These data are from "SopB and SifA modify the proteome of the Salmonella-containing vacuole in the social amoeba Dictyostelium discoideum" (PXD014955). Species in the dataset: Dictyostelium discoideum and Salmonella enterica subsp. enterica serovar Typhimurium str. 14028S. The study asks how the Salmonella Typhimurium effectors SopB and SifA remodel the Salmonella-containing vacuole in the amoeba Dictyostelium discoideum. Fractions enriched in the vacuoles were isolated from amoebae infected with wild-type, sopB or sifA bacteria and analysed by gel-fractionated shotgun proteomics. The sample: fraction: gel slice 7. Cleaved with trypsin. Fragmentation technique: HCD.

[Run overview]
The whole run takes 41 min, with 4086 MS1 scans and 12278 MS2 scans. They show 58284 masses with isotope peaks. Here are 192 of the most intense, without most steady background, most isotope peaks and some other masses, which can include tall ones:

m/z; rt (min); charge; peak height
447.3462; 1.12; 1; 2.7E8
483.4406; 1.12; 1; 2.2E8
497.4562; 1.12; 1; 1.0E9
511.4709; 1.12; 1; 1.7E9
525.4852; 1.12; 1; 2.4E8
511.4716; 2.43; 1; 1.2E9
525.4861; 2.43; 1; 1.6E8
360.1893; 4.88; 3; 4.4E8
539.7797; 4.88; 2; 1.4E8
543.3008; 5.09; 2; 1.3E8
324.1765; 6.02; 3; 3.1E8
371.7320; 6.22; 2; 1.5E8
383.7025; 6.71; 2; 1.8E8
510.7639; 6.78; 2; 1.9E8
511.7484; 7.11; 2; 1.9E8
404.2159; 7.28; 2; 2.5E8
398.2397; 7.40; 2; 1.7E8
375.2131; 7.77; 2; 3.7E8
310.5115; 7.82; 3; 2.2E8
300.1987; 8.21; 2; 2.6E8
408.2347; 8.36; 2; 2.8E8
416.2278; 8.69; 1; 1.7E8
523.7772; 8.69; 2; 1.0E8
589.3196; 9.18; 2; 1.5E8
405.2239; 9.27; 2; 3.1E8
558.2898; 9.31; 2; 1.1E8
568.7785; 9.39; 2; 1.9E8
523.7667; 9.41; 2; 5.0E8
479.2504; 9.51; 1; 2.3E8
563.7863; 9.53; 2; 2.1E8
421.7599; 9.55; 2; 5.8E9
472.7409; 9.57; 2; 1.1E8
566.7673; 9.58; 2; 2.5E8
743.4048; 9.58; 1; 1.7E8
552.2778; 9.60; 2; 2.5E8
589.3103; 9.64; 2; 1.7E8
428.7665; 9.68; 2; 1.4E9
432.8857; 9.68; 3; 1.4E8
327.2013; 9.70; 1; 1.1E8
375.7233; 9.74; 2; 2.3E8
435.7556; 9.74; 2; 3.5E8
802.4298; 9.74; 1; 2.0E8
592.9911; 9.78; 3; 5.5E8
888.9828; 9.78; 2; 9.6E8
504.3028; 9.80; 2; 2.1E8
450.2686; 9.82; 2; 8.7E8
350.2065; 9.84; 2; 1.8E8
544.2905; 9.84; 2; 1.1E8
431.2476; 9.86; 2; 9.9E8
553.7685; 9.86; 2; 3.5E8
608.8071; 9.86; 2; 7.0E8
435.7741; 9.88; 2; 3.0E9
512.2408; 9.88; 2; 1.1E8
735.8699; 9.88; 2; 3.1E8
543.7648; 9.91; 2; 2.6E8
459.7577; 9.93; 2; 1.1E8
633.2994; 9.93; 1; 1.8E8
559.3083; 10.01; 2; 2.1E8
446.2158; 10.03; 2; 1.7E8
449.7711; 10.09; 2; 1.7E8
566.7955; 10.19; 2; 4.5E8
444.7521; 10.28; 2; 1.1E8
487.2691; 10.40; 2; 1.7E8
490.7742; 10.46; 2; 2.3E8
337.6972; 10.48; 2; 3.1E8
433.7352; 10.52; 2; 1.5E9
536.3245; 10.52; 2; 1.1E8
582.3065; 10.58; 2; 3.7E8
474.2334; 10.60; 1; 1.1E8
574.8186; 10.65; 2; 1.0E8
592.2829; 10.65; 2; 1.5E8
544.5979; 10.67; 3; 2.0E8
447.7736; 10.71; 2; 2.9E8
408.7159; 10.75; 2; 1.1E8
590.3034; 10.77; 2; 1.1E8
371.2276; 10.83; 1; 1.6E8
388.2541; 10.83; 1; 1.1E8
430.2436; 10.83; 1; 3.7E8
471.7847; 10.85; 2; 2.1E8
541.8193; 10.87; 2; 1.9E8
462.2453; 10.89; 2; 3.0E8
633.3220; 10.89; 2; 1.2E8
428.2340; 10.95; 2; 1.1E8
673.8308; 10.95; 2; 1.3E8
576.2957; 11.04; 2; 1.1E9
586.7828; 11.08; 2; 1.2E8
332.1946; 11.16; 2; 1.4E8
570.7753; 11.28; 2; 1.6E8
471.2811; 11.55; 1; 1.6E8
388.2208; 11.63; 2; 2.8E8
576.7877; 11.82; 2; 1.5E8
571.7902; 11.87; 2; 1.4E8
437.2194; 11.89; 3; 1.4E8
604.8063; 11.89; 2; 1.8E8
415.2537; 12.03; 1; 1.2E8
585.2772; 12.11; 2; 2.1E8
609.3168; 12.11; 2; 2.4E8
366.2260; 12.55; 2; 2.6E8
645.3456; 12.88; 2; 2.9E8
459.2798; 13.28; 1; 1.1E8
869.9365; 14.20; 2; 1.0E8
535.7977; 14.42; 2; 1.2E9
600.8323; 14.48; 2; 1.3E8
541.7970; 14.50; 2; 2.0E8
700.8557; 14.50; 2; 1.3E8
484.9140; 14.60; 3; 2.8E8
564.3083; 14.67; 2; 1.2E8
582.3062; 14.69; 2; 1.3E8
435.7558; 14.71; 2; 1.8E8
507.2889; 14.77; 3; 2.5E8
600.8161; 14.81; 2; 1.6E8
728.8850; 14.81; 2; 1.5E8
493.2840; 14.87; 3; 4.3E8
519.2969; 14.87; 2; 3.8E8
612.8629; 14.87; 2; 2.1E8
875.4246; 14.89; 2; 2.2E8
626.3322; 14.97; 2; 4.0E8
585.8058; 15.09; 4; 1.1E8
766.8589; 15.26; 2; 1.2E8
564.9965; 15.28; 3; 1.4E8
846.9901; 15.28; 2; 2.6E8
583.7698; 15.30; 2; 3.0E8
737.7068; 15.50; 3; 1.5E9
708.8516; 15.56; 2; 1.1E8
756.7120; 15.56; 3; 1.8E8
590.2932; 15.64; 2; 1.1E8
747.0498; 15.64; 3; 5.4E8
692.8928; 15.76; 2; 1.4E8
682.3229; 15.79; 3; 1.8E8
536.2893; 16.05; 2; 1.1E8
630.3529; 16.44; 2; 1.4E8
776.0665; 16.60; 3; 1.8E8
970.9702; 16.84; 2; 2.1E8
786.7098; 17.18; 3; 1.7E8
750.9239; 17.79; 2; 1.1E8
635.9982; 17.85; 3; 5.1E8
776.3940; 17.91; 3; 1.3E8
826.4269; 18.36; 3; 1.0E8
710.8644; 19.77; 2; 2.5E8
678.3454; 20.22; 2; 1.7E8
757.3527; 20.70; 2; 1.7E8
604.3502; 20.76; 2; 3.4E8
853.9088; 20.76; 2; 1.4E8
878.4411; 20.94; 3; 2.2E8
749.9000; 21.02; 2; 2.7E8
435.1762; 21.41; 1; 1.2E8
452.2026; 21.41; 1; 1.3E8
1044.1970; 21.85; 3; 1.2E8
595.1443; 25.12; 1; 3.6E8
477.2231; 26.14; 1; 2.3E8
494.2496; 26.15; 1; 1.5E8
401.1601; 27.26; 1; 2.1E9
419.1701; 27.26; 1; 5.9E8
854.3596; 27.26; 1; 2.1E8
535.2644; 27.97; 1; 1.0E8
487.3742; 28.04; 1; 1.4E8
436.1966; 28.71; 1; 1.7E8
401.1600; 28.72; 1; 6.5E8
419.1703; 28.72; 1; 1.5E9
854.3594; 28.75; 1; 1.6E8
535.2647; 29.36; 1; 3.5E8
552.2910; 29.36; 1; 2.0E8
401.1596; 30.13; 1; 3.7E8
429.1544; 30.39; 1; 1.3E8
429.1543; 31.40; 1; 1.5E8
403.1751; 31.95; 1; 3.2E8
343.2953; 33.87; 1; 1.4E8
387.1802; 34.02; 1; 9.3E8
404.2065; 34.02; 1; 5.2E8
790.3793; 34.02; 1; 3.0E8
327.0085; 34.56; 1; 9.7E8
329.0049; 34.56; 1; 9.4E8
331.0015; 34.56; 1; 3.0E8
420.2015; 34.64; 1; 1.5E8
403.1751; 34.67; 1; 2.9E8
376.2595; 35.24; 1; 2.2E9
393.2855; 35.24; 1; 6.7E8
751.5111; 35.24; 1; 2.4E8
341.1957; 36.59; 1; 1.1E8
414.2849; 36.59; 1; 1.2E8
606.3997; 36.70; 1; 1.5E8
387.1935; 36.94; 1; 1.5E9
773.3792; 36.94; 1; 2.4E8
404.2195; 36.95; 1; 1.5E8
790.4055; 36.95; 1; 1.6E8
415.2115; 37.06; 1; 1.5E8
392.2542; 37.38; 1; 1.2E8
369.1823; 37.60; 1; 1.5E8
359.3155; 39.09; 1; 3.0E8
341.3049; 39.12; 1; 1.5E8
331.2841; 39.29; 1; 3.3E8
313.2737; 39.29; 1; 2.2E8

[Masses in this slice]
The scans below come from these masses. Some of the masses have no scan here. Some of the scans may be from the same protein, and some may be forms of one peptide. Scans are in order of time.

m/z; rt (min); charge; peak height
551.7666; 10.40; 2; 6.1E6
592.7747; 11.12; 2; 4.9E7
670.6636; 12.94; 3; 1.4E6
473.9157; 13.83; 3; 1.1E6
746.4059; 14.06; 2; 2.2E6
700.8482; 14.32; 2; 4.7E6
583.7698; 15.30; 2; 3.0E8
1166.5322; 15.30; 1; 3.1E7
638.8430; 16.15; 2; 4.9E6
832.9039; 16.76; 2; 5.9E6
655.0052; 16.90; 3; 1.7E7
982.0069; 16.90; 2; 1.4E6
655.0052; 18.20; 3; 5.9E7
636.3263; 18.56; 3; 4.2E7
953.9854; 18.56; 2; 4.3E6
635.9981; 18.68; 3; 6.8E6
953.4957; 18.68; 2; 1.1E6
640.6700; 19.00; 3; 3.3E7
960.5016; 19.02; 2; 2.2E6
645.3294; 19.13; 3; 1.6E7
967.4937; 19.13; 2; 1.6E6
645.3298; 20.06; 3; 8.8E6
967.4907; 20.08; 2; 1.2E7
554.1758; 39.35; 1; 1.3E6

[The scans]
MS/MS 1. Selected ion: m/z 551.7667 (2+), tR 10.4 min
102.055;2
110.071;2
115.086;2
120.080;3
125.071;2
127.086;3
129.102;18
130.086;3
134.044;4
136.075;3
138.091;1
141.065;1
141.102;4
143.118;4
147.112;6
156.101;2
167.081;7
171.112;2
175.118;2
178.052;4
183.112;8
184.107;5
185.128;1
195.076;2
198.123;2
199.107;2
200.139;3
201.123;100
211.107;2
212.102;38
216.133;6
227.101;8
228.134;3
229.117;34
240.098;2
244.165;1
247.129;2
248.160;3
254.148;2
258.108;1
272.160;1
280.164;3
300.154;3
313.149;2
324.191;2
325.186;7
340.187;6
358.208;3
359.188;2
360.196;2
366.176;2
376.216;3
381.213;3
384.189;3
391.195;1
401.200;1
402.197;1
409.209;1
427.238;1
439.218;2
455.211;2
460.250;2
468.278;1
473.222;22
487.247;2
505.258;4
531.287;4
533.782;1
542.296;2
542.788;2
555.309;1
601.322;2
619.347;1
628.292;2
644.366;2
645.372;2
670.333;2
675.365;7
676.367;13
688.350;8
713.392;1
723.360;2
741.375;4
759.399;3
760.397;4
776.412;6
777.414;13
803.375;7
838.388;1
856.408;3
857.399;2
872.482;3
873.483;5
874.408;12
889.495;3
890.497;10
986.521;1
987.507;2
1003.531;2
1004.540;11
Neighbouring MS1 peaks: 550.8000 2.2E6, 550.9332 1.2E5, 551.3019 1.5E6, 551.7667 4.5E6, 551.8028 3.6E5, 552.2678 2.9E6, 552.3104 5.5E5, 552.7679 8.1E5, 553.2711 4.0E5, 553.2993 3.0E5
Peptide matches:
#1 DLADSKPELD - 0.99
Fragment annotation: 134.044 (y(1)); 247.129 (y(2)); 473.222 (y(4)); 601.322 (y(5)); 688.350 (y(6)); 803.375 (y(7)); 402.197 (y(7)(2+)); 874.408 (y(8)); 987.507 (y(9)); 229.117 (b(2)); 300.154 (b(3)); 856.408 (b(8)); 455.211 (y(4)-18); 670.333 (y(6)-18); 857.399 (y(8)-17); 211.107 (b(2)-18); 838.388 (b(8)-18); 201.123 (a(2)); 272.160 (a(3)); 340.187 (PEL internal); 468.278 (KPEL internal); 102.055 (immonium E)

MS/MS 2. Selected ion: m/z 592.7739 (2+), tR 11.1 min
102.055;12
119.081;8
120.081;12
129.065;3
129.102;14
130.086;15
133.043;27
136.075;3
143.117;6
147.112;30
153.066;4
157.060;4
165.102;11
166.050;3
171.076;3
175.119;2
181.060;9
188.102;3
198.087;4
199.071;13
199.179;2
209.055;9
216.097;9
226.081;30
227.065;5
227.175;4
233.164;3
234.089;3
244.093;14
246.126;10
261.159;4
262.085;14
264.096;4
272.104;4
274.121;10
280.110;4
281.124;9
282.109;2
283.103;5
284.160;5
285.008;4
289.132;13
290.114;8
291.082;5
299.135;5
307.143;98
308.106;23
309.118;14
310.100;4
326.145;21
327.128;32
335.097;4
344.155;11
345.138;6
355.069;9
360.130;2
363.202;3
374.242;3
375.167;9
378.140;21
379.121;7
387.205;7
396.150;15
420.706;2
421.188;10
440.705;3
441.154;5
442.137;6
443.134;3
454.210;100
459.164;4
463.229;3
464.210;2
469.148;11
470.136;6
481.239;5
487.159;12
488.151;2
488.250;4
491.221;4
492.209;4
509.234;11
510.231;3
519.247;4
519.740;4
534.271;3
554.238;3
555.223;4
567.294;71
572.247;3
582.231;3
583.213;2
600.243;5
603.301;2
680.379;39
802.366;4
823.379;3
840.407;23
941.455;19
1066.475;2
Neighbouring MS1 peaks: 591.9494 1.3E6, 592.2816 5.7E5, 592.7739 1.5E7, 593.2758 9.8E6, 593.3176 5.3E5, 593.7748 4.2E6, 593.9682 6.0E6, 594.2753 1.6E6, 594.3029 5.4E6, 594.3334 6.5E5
Peptide matches:
#1 Q(deam)NTC(cam)IIFC(cam)K - 0.85
#2 QN(deam)TC(cam)IIFC(cam)K - 0.10
Fragment annotation for the first candidate: 147.112 (y(1)); 307.143 (y(2)); 454.210 (y(3)); 567.294 (y(4)); 680.379 (y(5)); 840.407 (y(6)); 420.706 (y(6)(2+)); 941.455 (y(7)); 244.093 (b(2)); 345.138 (b(3)); 129.102 (y(1)-18); 130.086 (y(1)-17); 289.132 (y(2)-18); 290.114 (y(2)-17); 823.379 (y(6)-17); 519.247 (y(8)-18(2+)); 519.740 (y(8)-17(2+)); 226.081 (b(2)-18); 227.065 (b(2)-17); 327.128 (b(3)-18); 487.159 (b(4)-18); 600.243 (b(5)-18); 102.055 (a(1)); 216.097 (a(2)); 199.179 (II-28 internal); 227.175 (II internal); 233.164 (IF-28 internal); 234.089 (TC(cam)-28 internal); 246.126 (C(cam)I-28 internal); 261.159 (IF internal); 262.085 (TC(cam) internal); 274.121 (C(cam)I internal); 280.110 (FC(cam)-28 internal); 308.106 (FC(cam) internal); 374.242 (IIF internal); 375.167 (TC(cam)I internal); 387.205 (C(cam)II internal); 421.188 (IFC(cam) internal); 488.250 (TC(cam)II internal); 534.271 (C(cam)IIF internal); 120.081 (immonium F); 133.043 (immonium C(cam))

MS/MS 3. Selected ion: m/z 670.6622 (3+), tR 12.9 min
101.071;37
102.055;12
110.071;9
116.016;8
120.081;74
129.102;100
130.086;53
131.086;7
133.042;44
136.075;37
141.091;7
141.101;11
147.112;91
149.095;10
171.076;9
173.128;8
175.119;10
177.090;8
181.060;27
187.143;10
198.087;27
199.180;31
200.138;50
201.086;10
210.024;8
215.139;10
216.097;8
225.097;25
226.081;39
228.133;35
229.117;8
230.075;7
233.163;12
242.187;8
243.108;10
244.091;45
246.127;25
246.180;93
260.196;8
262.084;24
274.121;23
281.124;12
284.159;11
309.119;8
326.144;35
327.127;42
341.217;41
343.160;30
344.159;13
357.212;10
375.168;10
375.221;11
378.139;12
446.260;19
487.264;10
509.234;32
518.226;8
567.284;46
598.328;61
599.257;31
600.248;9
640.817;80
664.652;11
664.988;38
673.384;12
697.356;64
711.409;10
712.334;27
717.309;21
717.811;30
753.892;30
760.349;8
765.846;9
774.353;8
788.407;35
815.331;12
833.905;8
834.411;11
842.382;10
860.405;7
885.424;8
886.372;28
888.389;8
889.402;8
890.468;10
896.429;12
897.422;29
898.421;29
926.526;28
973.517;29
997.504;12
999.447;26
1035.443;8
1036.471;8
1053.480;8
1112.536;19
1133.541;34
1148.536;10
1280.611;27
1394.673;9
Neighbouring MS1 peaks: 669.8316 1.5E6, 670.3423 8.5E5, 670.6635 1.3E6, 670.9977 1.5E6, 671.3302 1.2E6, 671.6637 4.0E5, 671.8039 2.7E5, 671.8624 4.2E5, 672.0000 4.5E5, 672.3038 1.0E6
Peptide matches:
#1 QNTC(cam)IIFC(cam)K(cam)DNIAEVK - 0.85
#2 QNTC(cam)IIFC(cam)KD(cam)NIAEVK - 0.05
Fragment annotation for the first candidate: 147.112 (y(1)); 246.180 (y(2)); 375.221 (y(3)); 446.260 (y(4)); 673.384 (y(6)); 788.407 (y(7)); 973.517 (y(8)); 487.264 (y(8)(2+)); 1133.541 (y(9)); 567.284 (y(9)(2+)); 1280.611 (y(10)); 640.817 (y(10)(2+)); 697.356 (y(11)(2+)); 753.892 (y(12)(2+)); 833.905 (y(13)(2+)); 243.108 (b(2)); 344.159 (b(3)); 129.102 (y(1)-18); 130.086 (y(1)-17); 357.212 (y(3)-18); 225.097 (b(2)-18); 226.081 (b(2)-17); 326.144 (b(3)-18); 327.127 (b(3)-17); 599.257 (b(5)-18); 600.248 (b(5)-17); 712.334 (b(6)-18); 860.405 (b(7)-17); 717.309 (b(11)-18(2+)); 717.811 (b(11)-17(2+)); 774.353 (b(12)-17(2+)); 101.071 (a(1)); 664.652 (prec-18(3+)); 664.988 (prec-17(3+)); 198.087 (NT-18 internal); 200.138 (NI-28 internal); 201.086 (AE internal); 216.097 (NT internal); 228.133 (NI internal); 229.117 (EV internal); 230.075 (DN internal); 246.127 (C(cam)I-28 internal); 262.084 (TC(cam) internal); 274.121 (C(cam)I internal); 343.160 (DNI internal); 375.168 (TC(cam)I internal); 102.055 (immonium E); 120.081 (immonium F); 133.042 (immonium C(cam)); 834.411 (y(13)(2+)+i)

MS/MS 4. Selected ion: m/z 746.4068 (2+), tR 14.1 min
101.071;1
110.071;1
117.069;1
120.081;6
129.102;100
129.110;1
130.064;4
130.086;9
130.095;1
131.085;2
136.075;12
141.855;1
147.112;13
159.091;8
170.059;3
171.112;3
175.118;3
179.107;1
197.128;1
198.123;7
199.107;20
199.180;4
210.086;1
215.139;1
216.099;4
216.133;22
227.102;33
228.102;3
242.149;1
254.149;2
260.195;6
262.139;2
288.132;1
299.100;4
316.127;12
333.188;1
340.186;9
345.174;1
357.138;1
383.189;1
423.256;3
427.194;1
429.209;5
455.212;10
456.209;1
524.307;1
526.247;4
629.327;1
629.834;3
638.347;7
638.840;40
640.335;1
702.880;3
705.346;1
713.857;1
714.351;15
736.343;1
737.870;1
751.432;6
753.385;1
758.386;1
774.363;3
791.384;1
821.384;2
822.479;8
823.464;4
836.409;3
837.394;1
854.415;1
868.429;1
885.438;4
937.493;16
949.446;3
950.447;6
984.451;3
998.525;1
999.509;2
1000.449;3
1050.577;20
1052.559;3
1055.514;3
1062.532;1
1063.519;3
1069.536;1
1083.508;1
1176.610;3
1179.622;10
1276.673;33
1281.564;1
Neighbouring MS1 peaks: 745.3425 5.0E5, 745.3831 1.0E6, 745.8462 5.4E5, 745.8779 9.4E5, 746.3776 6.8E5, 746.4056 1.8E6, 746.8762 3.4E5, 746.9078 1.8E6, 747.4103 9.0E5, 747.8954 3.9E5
Peptide matches:
#1 SKPELDALNTYLK - 0.99
Fragment annotation: 147.112 (y(1)); 260.195 (y(2)); 423.256 (y(3)); 524.307 (y(4)); 638.347 (y(5)); 751.432 (y(6)); 937.493 (y(8)); 1050.577 (y(9)); 1179.622 (y(10)); 1276.673 (y(11)); 638.840 (y(11)(2+)); 702.880 (y(12)(2+)); 216.133 (b(2)); 129.102 (y(1)-18); 130.086 (y(1)-17); 629.834 (y(11)-18(2+)); 198.123 (b(2)-18); 199.107 (b(2)-17); 227.102 (PE internal); 340.186 (PEL internal); 455.212 (PELD internal); 526.247 (PELDA internal); 136.075 (immonium Y)

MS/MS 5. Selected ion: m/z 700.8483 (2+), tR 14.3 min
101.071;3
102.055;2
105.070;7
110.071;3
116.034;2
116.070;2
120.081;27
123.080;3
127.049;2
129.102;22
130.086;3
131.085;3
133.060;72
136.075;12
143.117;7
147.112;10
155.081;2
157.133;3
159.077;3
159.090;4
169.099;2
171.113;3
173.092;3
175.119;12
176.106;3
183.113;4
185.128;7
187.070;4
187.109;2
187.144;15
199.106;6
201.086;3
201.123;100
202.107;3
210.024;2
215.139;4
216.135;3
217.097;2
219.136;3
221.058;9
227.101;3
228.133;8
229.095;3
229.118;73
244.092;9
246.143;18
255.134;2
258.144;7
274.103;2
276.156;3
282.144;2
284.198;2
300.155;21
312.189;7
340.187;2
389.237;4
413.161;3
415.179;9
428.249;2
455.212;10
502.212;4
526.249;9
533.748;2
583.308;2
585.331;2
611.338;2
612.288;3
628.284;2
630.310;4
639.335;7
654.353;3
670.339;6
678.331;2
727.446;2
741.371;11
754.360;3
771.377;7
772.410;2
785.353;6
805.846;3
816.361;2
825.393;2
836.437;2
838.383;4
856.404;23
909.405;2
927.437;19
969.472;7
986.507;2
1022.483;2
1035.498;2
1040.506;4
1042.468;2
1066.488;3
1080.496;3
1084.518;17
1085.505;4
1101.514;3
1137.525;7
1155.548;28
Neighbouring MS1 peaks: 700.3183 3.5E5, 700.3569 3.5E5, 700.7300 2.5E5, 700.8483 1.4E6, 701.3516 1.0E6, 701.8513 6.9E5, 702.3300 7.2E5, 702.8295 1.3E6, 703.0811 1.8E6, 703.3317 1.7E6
Against scan 1, the neutral mass is about 298.16 Da heavier. Recurring here: that scan's b(2), b(3) and b(8). Shifted by that mass: that scan's y(4) to 771.377 (y(7) here), y(6) to 986.507 (y(9) here).
Peptide matches:
#1 DLADSKPELDALN - 0.99
Fragment annotation: 133.060 (y(1)); 246.143 (y(2)); 771.377 (y(7)); 986.507 (y(9)); 229.118 (b(2)); 300.155 (b(3)); 415.179 (b(4)); 502.212 (b(5)); 630.310 (b(6)); 856.404 (b(8)); 969.472 (b(9)); 1084.518 (b(10)); 1155.548 (b(11)); 116.034 (y(1)-17); 228.133 (y(2)-18); 754.360 (y(7)-17); 282.144 (b(3)-18); 612.288 (b(6)-18); 838.383 (b(8)-18); 1066.488 (b(10)-18); 533.748 (b(10)-18(2+)); 1137.525 (b(11)-18); 201.123 (a(2)); 157.133 (LA-28 internal); 159.077 (AD-28 internal); 185.128 (LA internal); 187.070 (AD internal); 199.106 (PE-28 internal); 216.135 (SK internal); 227.101 (PE internal); 274.103 (ADS internal); 340.187 (PEL internal); 455.212 (PELD internal); 526.249 (PELDA internal); 639.335 (PELDAL internal); 102.055 (immonium E)

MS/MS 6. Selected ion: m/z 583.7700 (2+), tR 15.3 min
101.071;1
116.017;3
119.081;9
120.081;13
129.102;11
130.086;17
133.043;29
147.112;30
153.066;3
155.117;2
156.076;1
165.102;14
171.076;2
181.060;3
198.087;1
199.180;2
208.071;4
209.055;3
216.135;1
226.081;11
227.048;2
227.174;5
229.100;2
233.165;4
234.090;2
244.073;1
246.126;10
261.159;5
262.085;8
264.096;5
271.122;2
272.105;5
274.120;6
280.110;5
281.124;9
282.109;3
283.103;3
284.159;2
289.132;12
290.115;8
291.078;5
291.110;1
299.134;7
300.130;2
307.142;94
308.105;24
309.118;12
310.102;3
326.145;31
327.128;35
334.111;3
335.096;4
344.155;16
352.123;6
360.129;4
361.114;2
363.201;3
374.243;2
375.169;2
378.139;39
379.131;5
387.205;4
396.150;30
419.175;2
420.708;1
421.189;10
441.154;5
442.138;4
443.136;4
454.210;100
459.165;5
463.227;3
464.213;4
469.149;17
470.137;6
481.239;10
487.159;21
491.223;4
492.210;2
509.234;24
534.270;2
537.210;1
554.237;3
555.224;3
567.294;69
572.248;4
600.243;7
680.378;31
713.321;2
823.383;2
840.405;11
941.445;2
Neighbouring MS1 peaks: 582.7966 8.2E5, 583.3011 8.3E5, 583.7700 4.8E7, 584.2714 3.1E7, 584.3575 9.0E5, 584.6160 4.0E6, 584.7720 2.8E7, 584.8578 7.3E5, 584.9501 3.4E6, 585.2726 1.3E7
Compared with scan 2, this peptide measures about 18.01 Da lighter. Recurring here: scan 2's y(1), y(2), y(3), y(4), y(5), y(6) and y(6)(2+). Moved by the same mass: scan 2's b(2) to 226.081, b(3) to 327.128.
Peptide matches:
#1 (pyro)-QNTC(cam)IIFC(cam)K - 0.99
Fragment annotation: 147.112 (y(1)); 307.142 (y(2)); 454.210 (y(3)); 567.294 (y(4)); 680.378 (y(5)); 840.405 (y(6)); 420.708 (y(6)(2+)); 226.081 (b(2)); 327.128 (b(3)); 487.159 (b(4)); 600.243 (b(5)); 713.321 (b(6)); 129.102 (y(1)-18); 130.086 (y(1)-17); 289.132 (y(2)-18); 290.115 (y(2)-17); 823.383 (y(6)-17); 208.071 (b(2)-18); 209.055 (b(2)-17); 309.118 (b(3)-18); 310.102 (b(3)-17); 469.149 (b(4)-18); 470.137 (b(4)-17); 198.087 (a(2)); 299.134 (a(3)); 459.165 (a(4)); 572.248 (a(5)); 199.180 (II-28 internal); 227.174 (II internal); 233.165 (IF-28 internal); 234.090 (TC(cam)-28 internal); 244.073 (TC(cam)-18 internal); 246.126 (C(cam)I-28 internal); 261.159 (IF internal); 262.085 (TC(cam) internal); 274.120 (C(cam)I internal); 280.110 (FC(cam)-28 internal); 308.105 (FC(cam) internal); 374.243 (IIF internal); 375.169 (TC(cam)I internal); 387.205 (C(cam)II internal); 421.189 (IFC(cam) internal); 534.270 (C(cam)IIF internal); 101.071 (immonium Q); 120.081 (immonium F); 133.043 (immonium C(cam))

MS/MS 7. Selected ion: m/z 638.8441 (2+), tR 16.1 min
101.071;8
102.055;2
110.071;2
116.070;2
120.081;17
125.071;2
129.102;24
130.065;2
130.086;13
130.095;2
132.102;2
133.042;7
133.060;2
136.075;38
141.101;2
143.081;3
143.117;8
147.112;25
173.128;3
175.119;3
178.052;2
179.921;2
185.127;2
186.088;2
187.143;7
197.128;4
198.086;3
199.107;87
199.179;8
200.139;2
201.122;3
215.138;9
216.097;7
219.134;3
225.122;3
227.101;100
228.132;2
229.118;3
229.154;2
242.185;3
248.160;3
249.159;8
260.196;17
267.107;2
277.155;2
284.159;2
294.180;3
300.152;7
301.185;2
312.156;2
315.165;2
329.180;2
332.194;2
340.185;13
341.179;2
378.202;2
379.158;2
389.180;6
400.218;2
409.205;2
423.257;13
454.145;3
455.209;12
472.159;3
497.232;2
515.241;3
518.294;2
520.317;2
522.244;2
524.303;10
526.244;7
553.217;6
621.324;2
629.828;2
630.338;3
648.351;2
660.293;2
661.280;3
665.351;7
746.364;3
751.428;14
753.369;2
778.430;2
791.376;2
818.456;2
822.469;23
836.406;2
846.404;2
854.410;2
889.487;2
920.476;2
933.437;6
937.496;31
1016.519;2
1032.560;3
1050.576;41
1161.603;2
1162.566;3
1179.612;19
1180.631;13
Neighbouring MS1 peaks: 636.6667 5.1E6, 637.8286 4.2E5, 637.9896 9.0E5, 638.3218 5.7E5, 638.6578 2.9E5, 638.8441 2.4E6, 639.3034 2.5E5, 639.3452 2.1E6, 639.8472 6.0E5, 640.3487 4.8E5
Relative to scan 4, the neutral mass is about 215.13 Da lighter. Recurring here: that scan's y(1), y(2), y(3), y(4), y(6), y(8), y(9) and y(10).
Peptide matches:
#1 PELDALNTYLK - 0.99
Fragment annotation: 147.112 (y(1)); 260.196 (y(2)); 423.257 (y(3)); 524.303 (y(4)); 751.428 (y(6)); 822.469 (y(7)); 937.496 (y(8)); 1050.576 (y(9)); 1179.612 (y(10)); 227.101 (b(2)); 340.185 (b(3)); 455.209 (b(4)); 526.244 (b(5)); 753.369 (b(7)); 854.410 (b(8)); 129.102 (y(1)-18); 130.086 (y(1)-17); 242.185 (y(2)-18); 920.476 (y(8)-17); 1032.560 (y(9)-18); 1161.603 (y(10)-18); 621.324 (b(6)-18); 836.406 (b(8)-18); 199.107 (a(2)); 629.828 (prec-18(2+)); 630.338 (prec-17(2+)); 185.127 (AL internal); 198.086 (NT-18 internal); 200.139 (LN-28 internal); 201.122 (LD-28 internal); 216.097 (NT internal); 228.132 (LN internal); 229.118 (LD internal); 249.159 (YL-28 internal); 277.155 (YL internal); 300.152 (LDA internal); 329.180 (LNT internal); 378.202 (TYL internal); 379.158 (NTY internal); 400.218 (ALNT internal); 102.055 (immonium E); 136.075 (immonium Y)

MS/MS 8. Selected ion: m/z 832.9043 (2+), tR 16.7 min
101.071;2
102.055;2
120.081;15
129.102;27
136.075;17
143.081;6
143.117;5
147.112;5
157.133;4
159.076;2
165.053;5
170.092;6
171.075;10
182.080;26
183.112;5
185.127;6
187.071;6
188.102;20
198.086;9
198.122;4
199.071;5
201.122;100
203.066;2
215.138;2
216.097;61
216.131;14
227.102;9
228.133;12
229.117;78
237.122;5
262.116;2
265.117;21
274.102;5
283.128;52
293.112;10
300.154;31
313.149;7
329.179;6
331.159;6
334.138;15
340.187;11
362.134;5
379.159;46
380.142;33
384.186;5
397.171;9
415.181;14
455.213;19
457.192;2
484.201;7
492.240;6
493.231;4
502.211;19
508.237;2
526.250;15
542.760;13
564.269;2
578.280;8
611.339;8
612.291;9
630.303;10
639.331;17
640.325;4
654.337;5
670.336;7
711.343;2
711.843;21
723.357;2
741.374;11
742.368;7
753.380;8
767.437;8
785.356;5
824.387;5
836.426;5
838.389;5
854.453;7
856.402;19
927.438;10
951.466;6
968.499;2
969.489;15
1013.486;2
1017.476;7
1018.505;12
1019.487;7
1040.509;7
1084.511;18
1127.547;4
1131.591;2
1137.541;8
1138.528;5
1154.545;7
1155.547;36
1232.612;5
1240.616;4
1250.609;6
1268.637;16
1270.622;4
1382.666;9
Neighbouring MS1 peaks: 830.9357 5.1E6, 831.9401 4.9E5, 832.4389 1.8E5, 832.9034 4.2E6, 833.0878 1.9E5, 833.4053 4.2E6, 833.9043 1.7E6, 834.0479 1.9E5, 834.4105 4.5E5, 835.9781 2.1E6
Relative to scan 5, this peptide measures about 264.11 Da heavier. Recurring here: that scan's b(3), b(4), b(5), b(6), b(8), b(9), b(10) and b(11). Moved by the same mass: that scan's y(1) to 397.171 (y(3) here), y(9) to 1250.609 (y(11) here).
Peptide matches:
#1 DLADSKPELDALNTY - 0.99
Fragment annotation: 182.080 (y(1)); 283.128 (y(2)); 397.171 (y(3)); 1250.609 (y(11)); 229.117 (b(2)); 300.154 (b(3)); 415.181 (b(4)); 502.211 (b(5)); 630.303 (b(6)); 856.402 (b(8)); 969.489 (b(9)); 1084.511 (b(10)); 542.760 (b(10)(2+)); 1155.547 (b(11)); 578.280 (b(11)(2+)); 1268.637 (b(12)); 1382.666 (b(13)); 742.368 (b(14)(2+)); 265.117 (y(2)-18); 379.159 (y(3)-18); 380.142 (y(3)-17); 492.240 (y(4)-18); 493.231 (y(4)-17); 564.269 (y(5)-17); 1017.476 (y(9)-18); 1232.612 (y(11)-18); 484.201 (b(5)-18); 612.291 (b(6)-18); 838.389 (b(8)-18); 951.466 (b(9)-18); 1137.541 (b(11)-18); 1138.528 (b(11)-17); 201.122 (a(2)); 1127.547 (a(11)); 824.387 (prec-17(2+)); 157.133 (LA-28 internal); 159.076 (AD-28 internal); 185.127 (LA internal); 187.071 (AD internal); 188.102 (NT-28 internal); 198.086 (NT-18 internal); 203.066 (DS internal); 216.097 (NT internal); 227.102 (PE internal); 228.133 (LN internal); 274.102 (ADS internal); 313.149 (DSK-18 internal); 329.179 (LNT internal); 331.159 (DSK internal); 340.187 (PEL internal); 455.213 (PELD internal); 526.250 (PELDA internal); 639.331 (PELDAL internal); 102.055 (immonium E); 136.075 (immonium Y)

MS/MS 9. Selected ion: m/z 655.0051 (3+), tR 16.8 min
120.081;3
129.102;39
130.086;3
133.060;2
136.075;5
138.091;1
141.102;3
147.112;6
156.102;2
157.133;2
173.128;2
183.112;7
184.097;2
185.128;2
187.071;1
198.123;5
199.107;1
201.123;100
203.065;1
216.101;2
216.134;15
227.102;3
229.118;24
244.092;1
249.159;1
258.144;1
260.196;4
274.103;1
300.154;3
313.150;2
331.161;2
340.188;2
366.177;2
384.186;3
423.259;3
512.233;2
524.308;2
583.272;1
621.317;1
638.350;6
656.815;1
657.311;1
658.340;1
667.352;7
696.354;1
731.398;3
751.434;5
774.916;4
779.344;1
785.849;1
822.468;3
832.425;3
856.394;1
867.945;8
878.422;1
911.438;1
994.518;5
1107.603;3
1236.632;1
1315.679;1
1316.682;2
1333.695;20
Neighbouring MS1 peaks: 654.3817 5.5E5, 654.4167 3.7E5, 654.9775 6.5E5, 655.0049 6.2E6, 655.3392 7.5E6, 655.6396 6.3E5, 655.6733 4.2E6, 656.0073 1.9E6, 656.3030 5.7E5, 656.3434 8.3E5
Relative to scan 8, the neutral mass is about 298.20 Da heavier. The peaks in common include scan 8's b(2), b(3) and b(8).
Peptide matches:
#1 DLADSKPELD(cam)ALNTYLK - 0.90
Fragment annotation: 147.112 (y(1)); 260.196 (y(2)); 423.259 (y(3)); 524.308 (y(4)); 638.350 (y(5)); 751.434 (y(6)); 822.468 (y(7)); 994.518 (y(8)); 1107.603 (y(9)); 1333.695 (y(11)); 667.352 (y(11)(2+)); 731.398 (y(12)(2+)); 774.916 (y(13)(2+)); 832.425 (y(14)(2+)); 867.945 (y(15)(2+)); 229.118 (b(2)); 300.154 (b(3)); 856.394 (b(8)); 129.102 (y(1)-18); 130.086 (y(1)-17); 621.317 (y(5)-17); 1315.679 (y(11)-18); 658.340 (y(11)-18(2+)); 201.123 (a(2)); 157.133 (LA-28 internal); 185.128 (LA internal); 187.071 (AD internal); 198.123 (SK-18 internal); 199.107 (PE-28 internal); 203.065 (DS internal); 216.134 (SK internal); 227.102 (PE internal); 244.092 (D(cam)A internal); 274.103 (ADS internal); 313.150 (DSK-18 internal); 331.161 (DSK internal); 340.188 (PEL internal); 512.233 (PELD(cam) internal); 583.272 (PELD(cam)A internal); 696.354 (PELD(cam)AL internal); 136.075 (immonium Y); 1316.682 (y(11)-18+i)

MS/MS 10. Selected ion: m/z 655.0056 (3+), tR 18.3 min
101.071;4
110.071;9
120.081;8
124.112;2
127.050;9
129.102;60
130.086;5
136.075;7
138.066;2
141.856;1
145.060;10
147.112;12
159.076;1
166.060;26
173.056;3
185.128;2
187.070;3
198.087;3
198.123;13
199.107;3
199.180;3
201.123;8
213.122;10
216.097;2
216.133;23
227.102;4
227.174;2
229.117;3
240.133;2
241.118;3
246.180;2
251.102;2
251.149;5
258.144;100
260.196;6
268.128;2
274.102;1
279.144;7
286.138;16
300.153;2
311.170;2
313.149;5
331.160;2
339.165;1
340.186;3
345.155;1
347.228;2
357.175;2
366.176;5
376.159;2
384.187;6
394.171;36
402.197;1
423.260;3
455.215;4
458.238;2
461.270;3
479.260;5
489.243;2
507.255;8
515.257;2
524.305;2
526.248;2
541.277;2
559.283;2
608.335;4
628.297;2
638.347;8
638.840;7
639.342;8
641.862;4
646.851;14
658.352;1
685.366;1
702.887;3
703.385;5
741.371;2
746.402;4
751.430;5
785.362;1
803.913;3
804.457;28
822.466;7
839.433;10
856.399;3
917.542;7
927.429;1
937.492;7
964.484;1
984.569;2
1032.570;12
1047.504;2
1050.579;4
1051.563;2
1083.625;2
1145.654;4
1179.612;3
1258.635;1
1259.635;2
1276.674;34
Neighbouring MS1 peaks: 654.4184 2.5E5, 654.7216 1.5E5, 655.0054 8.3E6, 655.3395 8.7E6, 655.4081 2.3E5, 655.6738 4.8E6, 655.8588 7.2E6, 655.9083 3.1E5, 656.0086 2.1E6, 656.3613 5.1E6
The same precursor as scan 9. A modification may sit on another residue here, which would move the fragments between the two sites. Shared peaks include that scan's y(1), y(2), y(3), y(4), y(5), y(6) and y(7).
Peptide matches:
#1 (cam)-DLADSKPELDALNTYLK - 0.65
#2 D(cam)LADSKPELDALNTYLK - 0.25
Fragment annotation for the first candidate: 147.112 (y(1)); 260.196 (y(2)); 423.260 (y(3)); 524.305 (y(4)); 638.347 (y(5)); 751.430 (y(6)); 822.466 (y(7)); 937.492 (y(8)); 1050.579 (y(9)); 1179.612 (y(10)); 1276.674 (y(11)); 638.840 (y(11)(2+)); 702.887 (y(12)(2+)); 746.402 (y(13)(2+)); 803.913 (y(14)(2+)); 839.433 (y(15)(2+)); 173.056 (b(1)); 286.138 (b(2)); 357.175 (b(3)); 129.102 (y(1)-18); 130.086 (y(1)-17); 804.457 (y(7)-18); 1032.570 (y(9)-18); 1259.635 (y(11)-17); 268.128 (b(2)-18); 339.165 (b(3)-18); 145.060 (a(1)); 258.144 (a(2)); 159.076 (AD-28 internal); 185.128 (LA internal); 187.070 (AD internal); 198.087 (NT-18 internal); 198.123 (SK-18 internal); 199.107 (PE-28 internal); 201.123 (LD-28 internal); 216.097 (NT internal); 216.133 (SK internal); 227.102 (PE internal); 229.117 (LD internal); 274.102 (ADS internal); 300.153 (LAD internal); 313.149 (DSK-18 internal); 331.160 (DSK internal); 340.186 (PEL internal); 402.197 (ADSK internal); 526.248 (PELDA internal); 136.075 (immonium Y); 639.342 (y(11)(2+)+i)

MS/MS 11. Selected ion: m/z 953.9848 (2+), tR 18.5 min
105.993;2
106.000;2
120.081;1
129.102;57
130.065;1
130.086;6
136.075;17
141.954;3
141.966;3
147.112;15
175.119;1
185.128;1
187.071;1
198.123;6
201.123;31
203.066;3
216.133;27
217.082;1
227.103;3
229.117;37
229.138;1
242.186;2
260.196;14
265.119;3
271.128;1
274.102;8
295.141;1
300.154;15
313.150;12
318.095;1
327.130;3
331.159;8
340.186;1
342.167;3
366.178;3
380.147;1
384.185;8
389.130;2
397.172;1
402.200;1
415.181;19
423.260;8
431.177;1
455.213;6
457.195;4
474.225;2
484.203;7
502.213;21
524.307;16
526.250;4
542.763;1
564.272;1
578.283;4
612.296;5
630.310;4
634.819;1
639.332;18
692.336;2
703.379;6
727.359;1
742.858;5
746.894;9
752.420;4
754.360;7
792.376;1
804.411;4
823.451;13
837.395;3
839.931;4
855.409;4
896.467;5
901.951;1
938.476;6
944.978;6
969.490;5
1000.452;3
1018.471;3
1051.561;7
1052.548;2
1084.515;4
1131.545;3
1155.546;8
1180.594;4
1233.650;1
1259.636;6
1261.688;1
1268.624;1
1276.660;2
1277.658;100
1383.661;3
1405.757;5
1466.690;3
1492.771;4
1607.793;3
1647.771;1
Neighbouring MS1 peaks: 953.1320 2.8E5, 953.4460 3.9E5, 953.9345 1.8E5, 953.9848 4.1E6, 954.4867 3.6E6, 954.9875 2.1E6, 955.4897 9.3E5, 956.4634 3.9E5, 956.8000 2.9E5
Against scan 9, the neutral mass is about 56.04 Da lighter. Shared peaks include that scan's b(2), b(3), y(1), y(2), y(3) and y(4). Shifted by that mass, divided by the ion's charge: scan 9's y(8) to 938.476, y(9) to 1051.561, y(11) to 1277.658, y(12)(2+) to 703.379, y(13)(2+) to 746.894.
Peptide matches:
#1 DLADSKPELDALN(deam)TYLK - 0.99
Fragment annotation: 147.112 (y(1)); 260.196 (y(2)); 423.260 (y(3)); 524.307 (y(4)); 639.332 (y(5)); 752.420 (y(6)); 823.451 (y(7)); 938.476 (y(8)); 1051.561 (y(9)); 1180.594 (y(10)); 1277.658 (y(11)); 1405.757 (y(12)); 703.379 (y(12)(2+)); 1492.771 (y(13)); 746.894 (y(13)(2+)); 1607.793 (y(14)); 804.411 (y(14)(2+)); 839.931 (y(15)(2+)); 896.467 (y(16)(2+)); 229.117 (b(2)); 300.154 (b(3)); 415.181 (b(4)); 502.213 (b(5)); 630.310 (b(6)); 727.359 (b(7)); 969.490 (b(9)); 1084.515 (b(10)); 542.763 (b(10)(2+)); 1155.546 (b(11)); 578.283 (b(11)(2+)); 1268.624 (b(12)); 634.819 (b(12)(2+)); 1383.661 (b(13)); 692.336 (b(13)(2+)); 742.858 (b(14)(2+)); 1647.771 (b(15)); 129.102 (y(1)-18); 130.086 (y(1)-17); 242.186 (y(2)-18); 1259.636 (y(11)-18); 397.172 (b(4)-18); 484.203 (b(5)-18); 612.296 (b(6)-18); 1466.690 (b(14)-18); 201.123 (a(2)); 944.978 (prec-18(2+)); 185.128 (LA internal); 187.071 (AD internal); 198.123 (SK-18 internal); 203.066 (DS internal); 216.133 (SK internal); 217.082 (N(deam)T internal); 227.103 (PE internal); 265.119 (TY internal); 274.102 (ADS internal); 313.150 (DSK-18 internal); 331.159 (DSK internal); 340.186 (PEL internal); 402.200 (ADSK internal); 455.213 (PELD internal); 526.250 (PELDA internal); 136.075 (immonium Y)

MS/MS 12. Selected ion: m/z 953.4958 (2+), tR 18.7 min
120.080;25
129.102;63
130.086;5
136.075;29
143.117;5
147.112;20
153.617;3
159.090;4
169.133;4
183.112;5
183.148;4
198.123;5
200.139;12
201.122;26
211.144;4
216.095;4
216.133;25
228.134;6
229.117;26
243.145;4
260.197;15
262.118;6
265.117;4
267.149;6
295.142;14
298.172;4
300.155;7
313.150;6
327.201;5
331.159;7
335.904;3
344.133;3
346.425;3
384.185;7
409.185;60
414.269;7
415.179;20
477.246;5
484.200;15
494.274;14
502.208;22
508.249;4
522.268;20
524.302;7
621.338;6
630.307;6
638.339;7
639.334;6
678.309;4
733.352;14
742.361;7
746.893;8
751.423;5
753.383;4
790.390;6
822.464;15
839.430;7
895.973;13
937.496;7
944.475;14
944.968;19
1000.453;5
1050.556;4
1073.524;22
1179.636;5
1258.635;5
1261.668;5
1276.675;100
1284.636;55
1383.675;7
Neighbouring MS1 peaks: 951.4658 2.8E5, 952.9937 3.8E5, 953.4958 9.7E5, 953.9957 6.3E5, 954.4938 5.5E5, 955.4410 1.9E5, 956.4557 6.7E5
Against scan 9, this peptide measures about 57.02 Da lighter. The peaks in common include scan 9's b(2), b(3), y(1), y(2), y(4), y(5), y(6) and y(7). Shifted by that mass, divided by the ion's charge: scan 9's y(8) to 937.496, y(11) to 1276.675, y(15)(2+) to 839.430.
Peptide matches:
#1 DLADSKPELDALNTYLK - 0.99
Fragment annotation: 147.112 (y(1)); 260.197 (y(2)); 524.302 (y(4)); 638.339 (y(5)); 751.423 (y(6)); 822.464 (y(7)); 937.496 (y(8)); 1050.556 (y(9)); 1179.636 (y(10)); 1276.675 (y(11)); 839.430 (y(15)(2+)); 895.973 (y(16)(2+)); 229.117 (b(2)); 300.155 (b(3)); 415.179 (b(4)); 502.208 (b(5)); 630.307 (b(6)); 742.361 (b(14)(2+)); 129.102 (y(1)-18); 130.086 (y(1)-17); 1258.635 (y(11)-18); 484.200 (b(5)-18); 733.352 (b(14)-18(2+)); 201.122 (a(2)); 944.475 (prec-18(2+)); 944.968 (prec-17(2+)); 198.123 (SK-18 internal); 200.139 (LN-28 internal); 216.095 (NT internal); 216.133 (SK internal); 228.134 (LN internal); 265.117 (TY internal); 313.150 (DSK-18 internal); 331.159 (DSK internal); 639.334 (PELDAL internal); 136.075 (immonium Y)

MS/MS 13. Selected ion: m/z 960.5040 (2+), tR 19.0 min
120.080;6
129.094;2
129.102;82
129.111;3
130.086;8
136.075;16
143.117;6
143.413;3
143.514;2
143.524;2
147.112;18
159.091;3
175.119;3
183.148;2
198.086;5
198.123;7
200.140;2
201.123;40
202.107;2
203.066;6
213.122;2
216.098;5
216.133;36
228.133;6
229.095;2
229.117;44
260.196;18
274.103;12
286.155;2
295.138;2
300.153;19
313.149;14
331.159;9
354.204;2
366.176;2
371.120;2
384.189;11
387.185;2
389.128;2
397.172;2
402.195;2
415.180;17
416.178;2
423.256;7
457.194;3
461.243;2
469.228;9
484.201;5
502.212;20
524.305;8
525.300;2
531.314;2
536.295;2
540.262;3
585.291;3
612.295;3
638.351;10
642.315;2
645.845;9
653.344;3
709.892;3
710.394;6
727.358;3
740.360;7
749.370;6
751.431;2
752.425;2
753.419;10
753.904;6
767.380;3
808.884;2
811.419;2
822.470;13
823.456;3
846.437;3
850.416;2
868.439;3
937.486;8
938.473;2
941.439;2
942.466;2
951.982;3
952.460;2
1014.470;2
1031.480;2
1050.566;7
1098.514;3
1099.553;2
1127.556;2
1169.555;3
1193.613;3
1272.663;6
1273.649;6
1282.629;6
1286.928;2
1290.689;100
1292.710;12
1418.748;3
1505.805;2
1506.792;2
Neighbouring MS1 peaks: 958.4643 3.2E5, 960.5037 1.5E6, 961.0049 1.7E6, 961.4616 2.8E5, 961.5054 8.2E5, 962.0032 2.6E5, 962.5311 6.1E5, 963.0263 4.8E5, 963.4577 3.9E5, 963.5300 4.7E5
Compared with scan 12, this peptide measures about 14.02 Da heavier. Recurring here: that scan's y(1), y(2), y(4), y(5), y(6), y(7), y(8) and y(9). Moved by the same mass, divided by the ion's charge: scan 12's b(14)(2+) to 749.370, y(11) to 1290.689, y(15)(2+) to 846.437.
Peptide matches:
#1 DLADSKPE(me)LDALNTYLK - 0.90
Fragment annotation: 147.112 (y(1)); 260.196 (y(2)); 423.256 (y(3)); 524.305 (y(4)); 638.351 (y(5)); 751.431 (y(6)); 822.470 (y(7)); 937.486 (y(8)); 1050.566 (y(9)); 1193.613 (y(10)); 1290.689 (y(11)); 645.845 (y(11)(2+)); 709.892 (y(12)(2+)); 1505.805 (y(13)); 753.419 (y(13)(2+)); 846.437 (y(15)(2+)); 229.117 (b(2)); 300.153 (b(3)); 415.180 (b(4)); 502.212 (b(5)); 727.358 (b(7)); 1098.514 (b(10)); 1169.555 (b(11)); 585.291 (b(11)(2+)); 1282.629 (b(12)); 749.370 (b(14)(2+)); 129.102 (y(1)-18); 130.086 (y(1)-17); 1272.663 (y(11)-18); 1273.649 (y(11)-17); 397.172 (b(4)-18); 484.201 (b(5)-18); 612.295 (b(6)-18); 740.360 (b(14)-18(2+)); 201.123 (a(2)); 387.185 (a(4)); 951.982 (prec-17(2+)); 198.086 (NT-18 internal); 198.123 (SK-18 internal); 200.140 (LN-28 internal); 203.066 (DS internal); 216.098 (NT internal); 216.133 (SK internal); 228.133 (LN internal); 274.103 (ADS internal); 313.149 (DSK-18 internal); 331.159 (DSK internal); 402.195 (ADSK internal); 469.228 (PE(me)LD internal); 540.262 (PE(me)LDA internal); 653.344 (PE(me)LDAL internal); 136.075 (immonium Y)

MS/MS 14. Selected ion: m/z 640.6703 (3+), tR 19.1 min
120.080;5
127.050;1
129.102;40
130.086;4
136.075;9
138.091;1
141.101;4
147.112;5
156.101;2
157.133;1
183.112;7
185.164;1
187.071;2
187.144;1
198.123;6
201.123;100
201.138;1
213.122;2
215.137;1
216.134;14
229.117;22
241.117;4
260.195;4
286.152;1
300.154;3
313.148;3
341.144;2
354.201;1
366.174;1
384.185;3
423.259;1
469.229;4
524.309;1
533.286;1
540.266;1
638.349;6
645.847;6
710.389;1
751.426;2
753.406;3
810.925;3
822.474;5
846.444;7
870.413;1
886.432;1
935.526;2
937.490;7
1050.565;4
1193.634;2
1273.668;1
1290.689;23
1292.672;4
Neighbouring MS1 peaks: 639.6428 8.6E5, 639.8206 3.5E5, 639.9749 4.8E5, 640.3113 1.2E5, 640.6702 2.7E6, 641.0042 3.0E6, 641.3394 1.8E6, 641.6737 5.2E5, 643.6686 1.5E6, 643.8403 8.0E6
The same neutral mass as scan 13, at another charge and at about the same time. Shared peaks include scan 13's y(6), y(7), y(8), y(10), y(11), y(11)(2+), y(13)(2+) and y(15)(2+).
Peptide matches:
#1 DLADSKPE(me)LDALNTYLK - 0.90
Fragment annotation: 147.112 (y(1)); 260.195 (y(2)); 423.259 (y(3)); 524.309 (y(4)); 638.349 (y(5)); 751.426 (y(6)); 822.474 (y(7)); 937.490 (y(8)); 1193.634 (y(10)); 1290.689 (y(11)); 645.847 (y(11)(2+)); 753.406 (y(13)(2+)); 810.925 (y(14)(2+)); 846.444 (y(15)(2+)); 229.117 (b(2)); 300.154 (b(3)); 870.413 (b(8)); 129.102 (y(1)-18); 130.086 (y(1)-17); 1273.668 (y(11)-17); 201.123 (a(2)); 187.071 (AD internal); 198.123 (SK-18 internal); 213.122 (PE(me)-28 internal); 216.134 (SK internal); 241.117 (PE(me) internal); 354.201 (PE(me)L internal); 469.229 (PE(me)LD internal); 540.266 (PE(me)LDA internal); 136.075 (immonium Y)

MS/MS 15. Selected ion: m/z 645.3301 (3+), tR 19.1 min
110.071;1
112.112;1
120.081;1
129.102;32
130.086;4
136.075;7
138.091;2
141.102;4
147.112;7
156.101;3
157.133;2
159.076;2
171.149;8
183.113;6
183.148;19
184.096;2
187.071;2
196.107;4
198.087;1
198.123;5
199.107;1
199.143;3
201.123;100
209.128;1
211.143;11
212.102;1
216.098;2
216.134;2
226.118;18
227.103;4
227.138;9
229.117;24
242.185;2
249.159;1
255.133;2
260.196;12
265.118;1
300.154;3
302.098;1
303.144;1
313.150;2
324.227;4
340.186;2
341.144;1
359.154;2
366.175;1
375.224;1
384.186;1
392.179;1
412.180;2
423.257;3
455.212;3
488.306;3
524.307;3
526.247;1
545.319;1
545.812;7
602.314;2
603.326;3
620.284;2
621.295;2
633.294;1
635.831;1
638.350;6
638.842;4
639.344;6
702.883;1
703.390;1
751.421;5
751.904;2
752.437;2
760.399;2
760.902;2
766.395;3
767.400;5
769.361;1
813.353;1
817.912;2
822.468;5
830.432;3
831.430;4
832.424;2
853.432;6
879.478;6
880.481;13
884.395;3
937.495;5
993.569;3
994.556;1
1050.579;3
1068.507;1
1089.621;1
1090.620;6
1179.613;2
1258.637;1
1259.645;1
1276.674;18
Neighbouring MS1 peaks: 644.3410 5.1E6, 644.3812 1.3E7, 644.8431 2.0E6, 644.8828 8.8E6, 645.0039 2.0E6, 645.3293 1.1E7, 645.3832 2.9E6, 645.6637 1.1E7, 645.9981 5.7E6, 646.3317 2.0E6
Against scan 12, this peptide measures about 27.99 Da heavier. Shared peaks include scan 12's y(2), y(4), y(5), y(7), y(8), y(9), y(10) and y(11). Shifted by that mass, divided by the ion's charge: that scan's y(15)(2+) to 853.432.
Peptide matches:
#1 DLADS(fo)KPELDALNTYLK - 0.90
Fragment annotation: 147.112 (y(1)); 260.196 (y(2)); 423.257 (y(3)); 524.307 (y(4)); 638.350 (y(5)); 822.468 (y(7)); 937.495 (y(8)); 1050.579 (y(9)); 1179.613 (y(10)); 1276.674 (y(11)); 638.842 (y(11)(2+)); 702.883 (y(12)(2+)); 760.399 (y(13)(2+)); 817.912 (y(14)(2+)); 853.432 (y(15)(2+)); 229.117 (b(2)); 300.154 (b(3)); 884.395 (b(8)); 129.102 (y(1)-18); 130.086 (y(1)-17); 242.185 (y(2)-18); 1259.645 (y(11)-17); 201.123 (a(2)); 159.076 (AD-28 internal); 187.071 (AD internal); 198.087 (NT-18 internal); 199.107 (PE-28 internal); 216.098 (NT internal); 227.103 (PE internal); 265.118 (TY internal); 302.098 (ADS(fo) internal); 340.186 (PEL internal); 341.144 (DS(fo)K-18 internal); 359.154 (DS(fo)K internal); 455.212 (PELD internal); 526.247 (PELDA internal); 136.075 (immonium Y); 703.390 (y(12)(2+)+i); 760.902 (y(13)(2+)+i)

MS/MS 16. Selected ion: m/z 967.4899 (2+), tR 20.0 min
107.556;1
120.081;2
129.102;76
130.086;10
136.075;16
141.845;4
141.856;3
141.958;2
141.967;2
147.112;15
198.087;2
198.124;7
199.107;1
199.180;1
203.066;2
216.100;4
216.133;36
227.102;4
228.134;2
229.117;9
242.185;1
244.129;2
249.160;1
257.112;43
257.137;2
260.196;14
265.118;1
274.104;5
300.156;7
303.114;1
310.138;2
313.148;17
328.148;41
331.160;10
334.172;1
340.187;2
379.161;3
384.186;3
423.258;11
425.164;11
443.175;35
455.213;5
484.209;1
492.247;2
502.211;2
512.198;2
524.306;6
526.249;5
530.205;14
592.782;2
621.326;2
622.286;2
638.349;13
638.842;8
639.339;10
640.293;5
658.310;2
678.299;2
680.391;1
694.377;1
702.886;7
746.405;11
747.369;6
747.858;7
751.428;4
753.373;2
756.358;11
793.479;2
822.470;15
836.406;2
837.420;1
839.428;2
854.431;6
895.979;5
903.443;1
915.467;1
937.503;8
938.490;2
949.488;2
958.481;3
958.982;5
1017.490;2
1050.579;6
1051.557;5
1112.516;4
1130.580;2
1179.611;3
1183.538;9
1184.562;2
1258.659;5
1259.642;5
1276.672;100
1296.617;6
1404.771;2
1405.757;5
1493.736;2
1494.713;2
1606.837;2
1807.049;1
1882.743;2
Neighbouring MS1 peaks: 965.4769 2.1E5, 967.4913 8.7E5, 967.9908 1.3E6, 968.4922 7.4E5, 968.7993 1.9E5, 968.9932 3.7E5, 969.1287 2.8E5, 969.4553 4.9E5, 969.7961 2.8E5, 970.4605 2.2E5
Same neutral mass as scan 15, at another charge. A modification may sit on another residue here, which would move the fragments between the two sites. Recurring here: that scan's y(5), y(7), y(8), y(9), y(10), y(11), y(11)(2+) and y(12)(2+).
Peptide matches:
#1 (fo)-DLADSKPELDALNTYLK - 0.90
Fragment annotation: 147.112 (y(1)); 260.196 (y(2)); 423.258 (y(3)); 524.306 (y(4)); 638.349 (y(5)); 751.428 (y(6)); 822.470 (y(7)); 937.503 (y(8)); 1050.579 (y(9)); 1179.611 (y(10)); 1276.672 (y(11)); 638.842 (y(11)(2+)); 1404.771 (y(12)); 702.886 (y(12)(2+)); 746.405 (y(13)(2+)); 1606.837 (y(14)); 839.428 (y(15)(2+)); 895.979 (y(16)(2+)); 257.112 (b(2)); 328.148 (b(3)); 443.175 (b(4)); 530.205 (b(5)); 658.310 (b(6)); 1112.516 (b(10)); 1183.538 (b(11)); 1296.617 (b(12)); 756.358 (b(14)(2+)); 129.102 (y(1)-18); 130.086 (y(1)-17); 242.185 (y(2)-18); 621.326 (y(5)-17); 1258.659 (y(11)-18); 1259.642 (y(11)-17); 694.377 (y(12)-17(2+)); 310.138 (b(3)-18); 425.164 (b(4)-18); 512.198 (b(5)-18); 640.293 (b(6)-18); 1494.713 (b(14)-17); 747.369 (b(14)-18(2+)); 747.858 (b(14)-17(2+)); 229.117 (a(2)); 300.156 (a(3)); 502.211 (a(5)); 958.481 (prec-18(2+)); 958.982 (prec-17(2+)); 198.124 (SK-18 internal); 199.107 (PE-28 internal); 203.066 (DS internal); 216.133 (SK internal); 227.102 (PE internal); 228.134 (LN internal); 265.118 (TY internal); 274.104 (ADS internal); 313.148 (DSK-18 internal); 331.160 (DSK internal); 340.187 (PEL internal); 379.161 (NTY internal); 455.213 (PELD internal); 526.249 (PELDA internal); 136.075 (immonium Y); 639.339 (y(11)(2+)+i)

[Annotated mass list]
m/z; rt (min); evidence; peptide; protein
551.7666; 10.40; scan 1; DLADSKPELD; rplp0
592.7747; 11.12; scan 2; Q(deam)NTC(cam)IIFC(cam)K (site uncertain); rplp0
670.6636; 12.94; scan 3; QNTC(cam)IIFC(cam)K(cam)DNIAEVK (site uncertain); rplp0
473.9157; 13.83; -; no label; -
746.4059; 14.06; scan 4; SKPELDALNTYLK; rplp0
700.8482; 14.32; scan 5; DLADSKPELDALN; rplp0
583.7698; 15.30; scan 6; (pyro)-QNTC(cam)IIFC(cam)K; rplp0
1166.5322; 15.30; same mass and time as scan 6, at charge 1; (pyro)-QNTC(cam)IIFC(cam)K; rplp0
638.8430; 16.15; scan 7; PELDALNTYLK; rplp0
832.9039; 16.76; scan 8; DLADSKPELDALNTY; rplp0
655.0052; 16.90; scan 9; DLADSKPELD(cam)ALNTYLK; rplp0
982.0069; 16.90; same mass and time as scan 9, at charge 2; DLADSKPELD(cam)ALNTYLK; rplp0
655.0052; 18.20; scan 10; (cam)-DLADSKPELDALNTYLK (site uncertain); rplp0
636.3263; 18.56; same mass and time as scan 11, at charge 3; DLADSKPELDALN(deam)TYLK; rplp0
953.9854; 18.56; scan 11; DLADSKPELDALN(deam)TYLK; rplp0
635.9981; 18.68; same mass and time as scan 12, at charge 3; DLADSKPELDALNTYLK; rplp0
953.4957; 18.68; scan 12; DLADSKPELDALNTYLK; rplp0
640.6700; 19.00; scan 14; DLADSKPE(me)LDALNTYLK; rplp0
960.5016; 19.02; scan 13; DLADSKPE(me)LDALNTYLK; rplp0
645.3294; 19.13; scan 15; DLADS(fo)KPELDALNTYLK; rplp0
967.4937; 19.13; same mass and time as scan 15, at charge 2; DLADS(fo)KPELDALNTYLK; rplp0
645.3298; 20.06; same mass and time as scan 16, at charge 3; (fo)-DLADSKPELDALNTYLK; rplp0
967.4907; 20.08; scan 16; (fo)-DLADSKPELDALNTYLK; rplp0
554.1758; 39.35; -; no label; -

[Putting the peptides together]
- Scans 1, 2, 3, 4, 5, 6, 7, 8, 9, 10, 11, 12, 13, 14, 15 and 16: 8 peptides of Large ribosomal subunit protein uL10 (rplp0, P22685). These scans cover residues 66-98 of its 305 residues.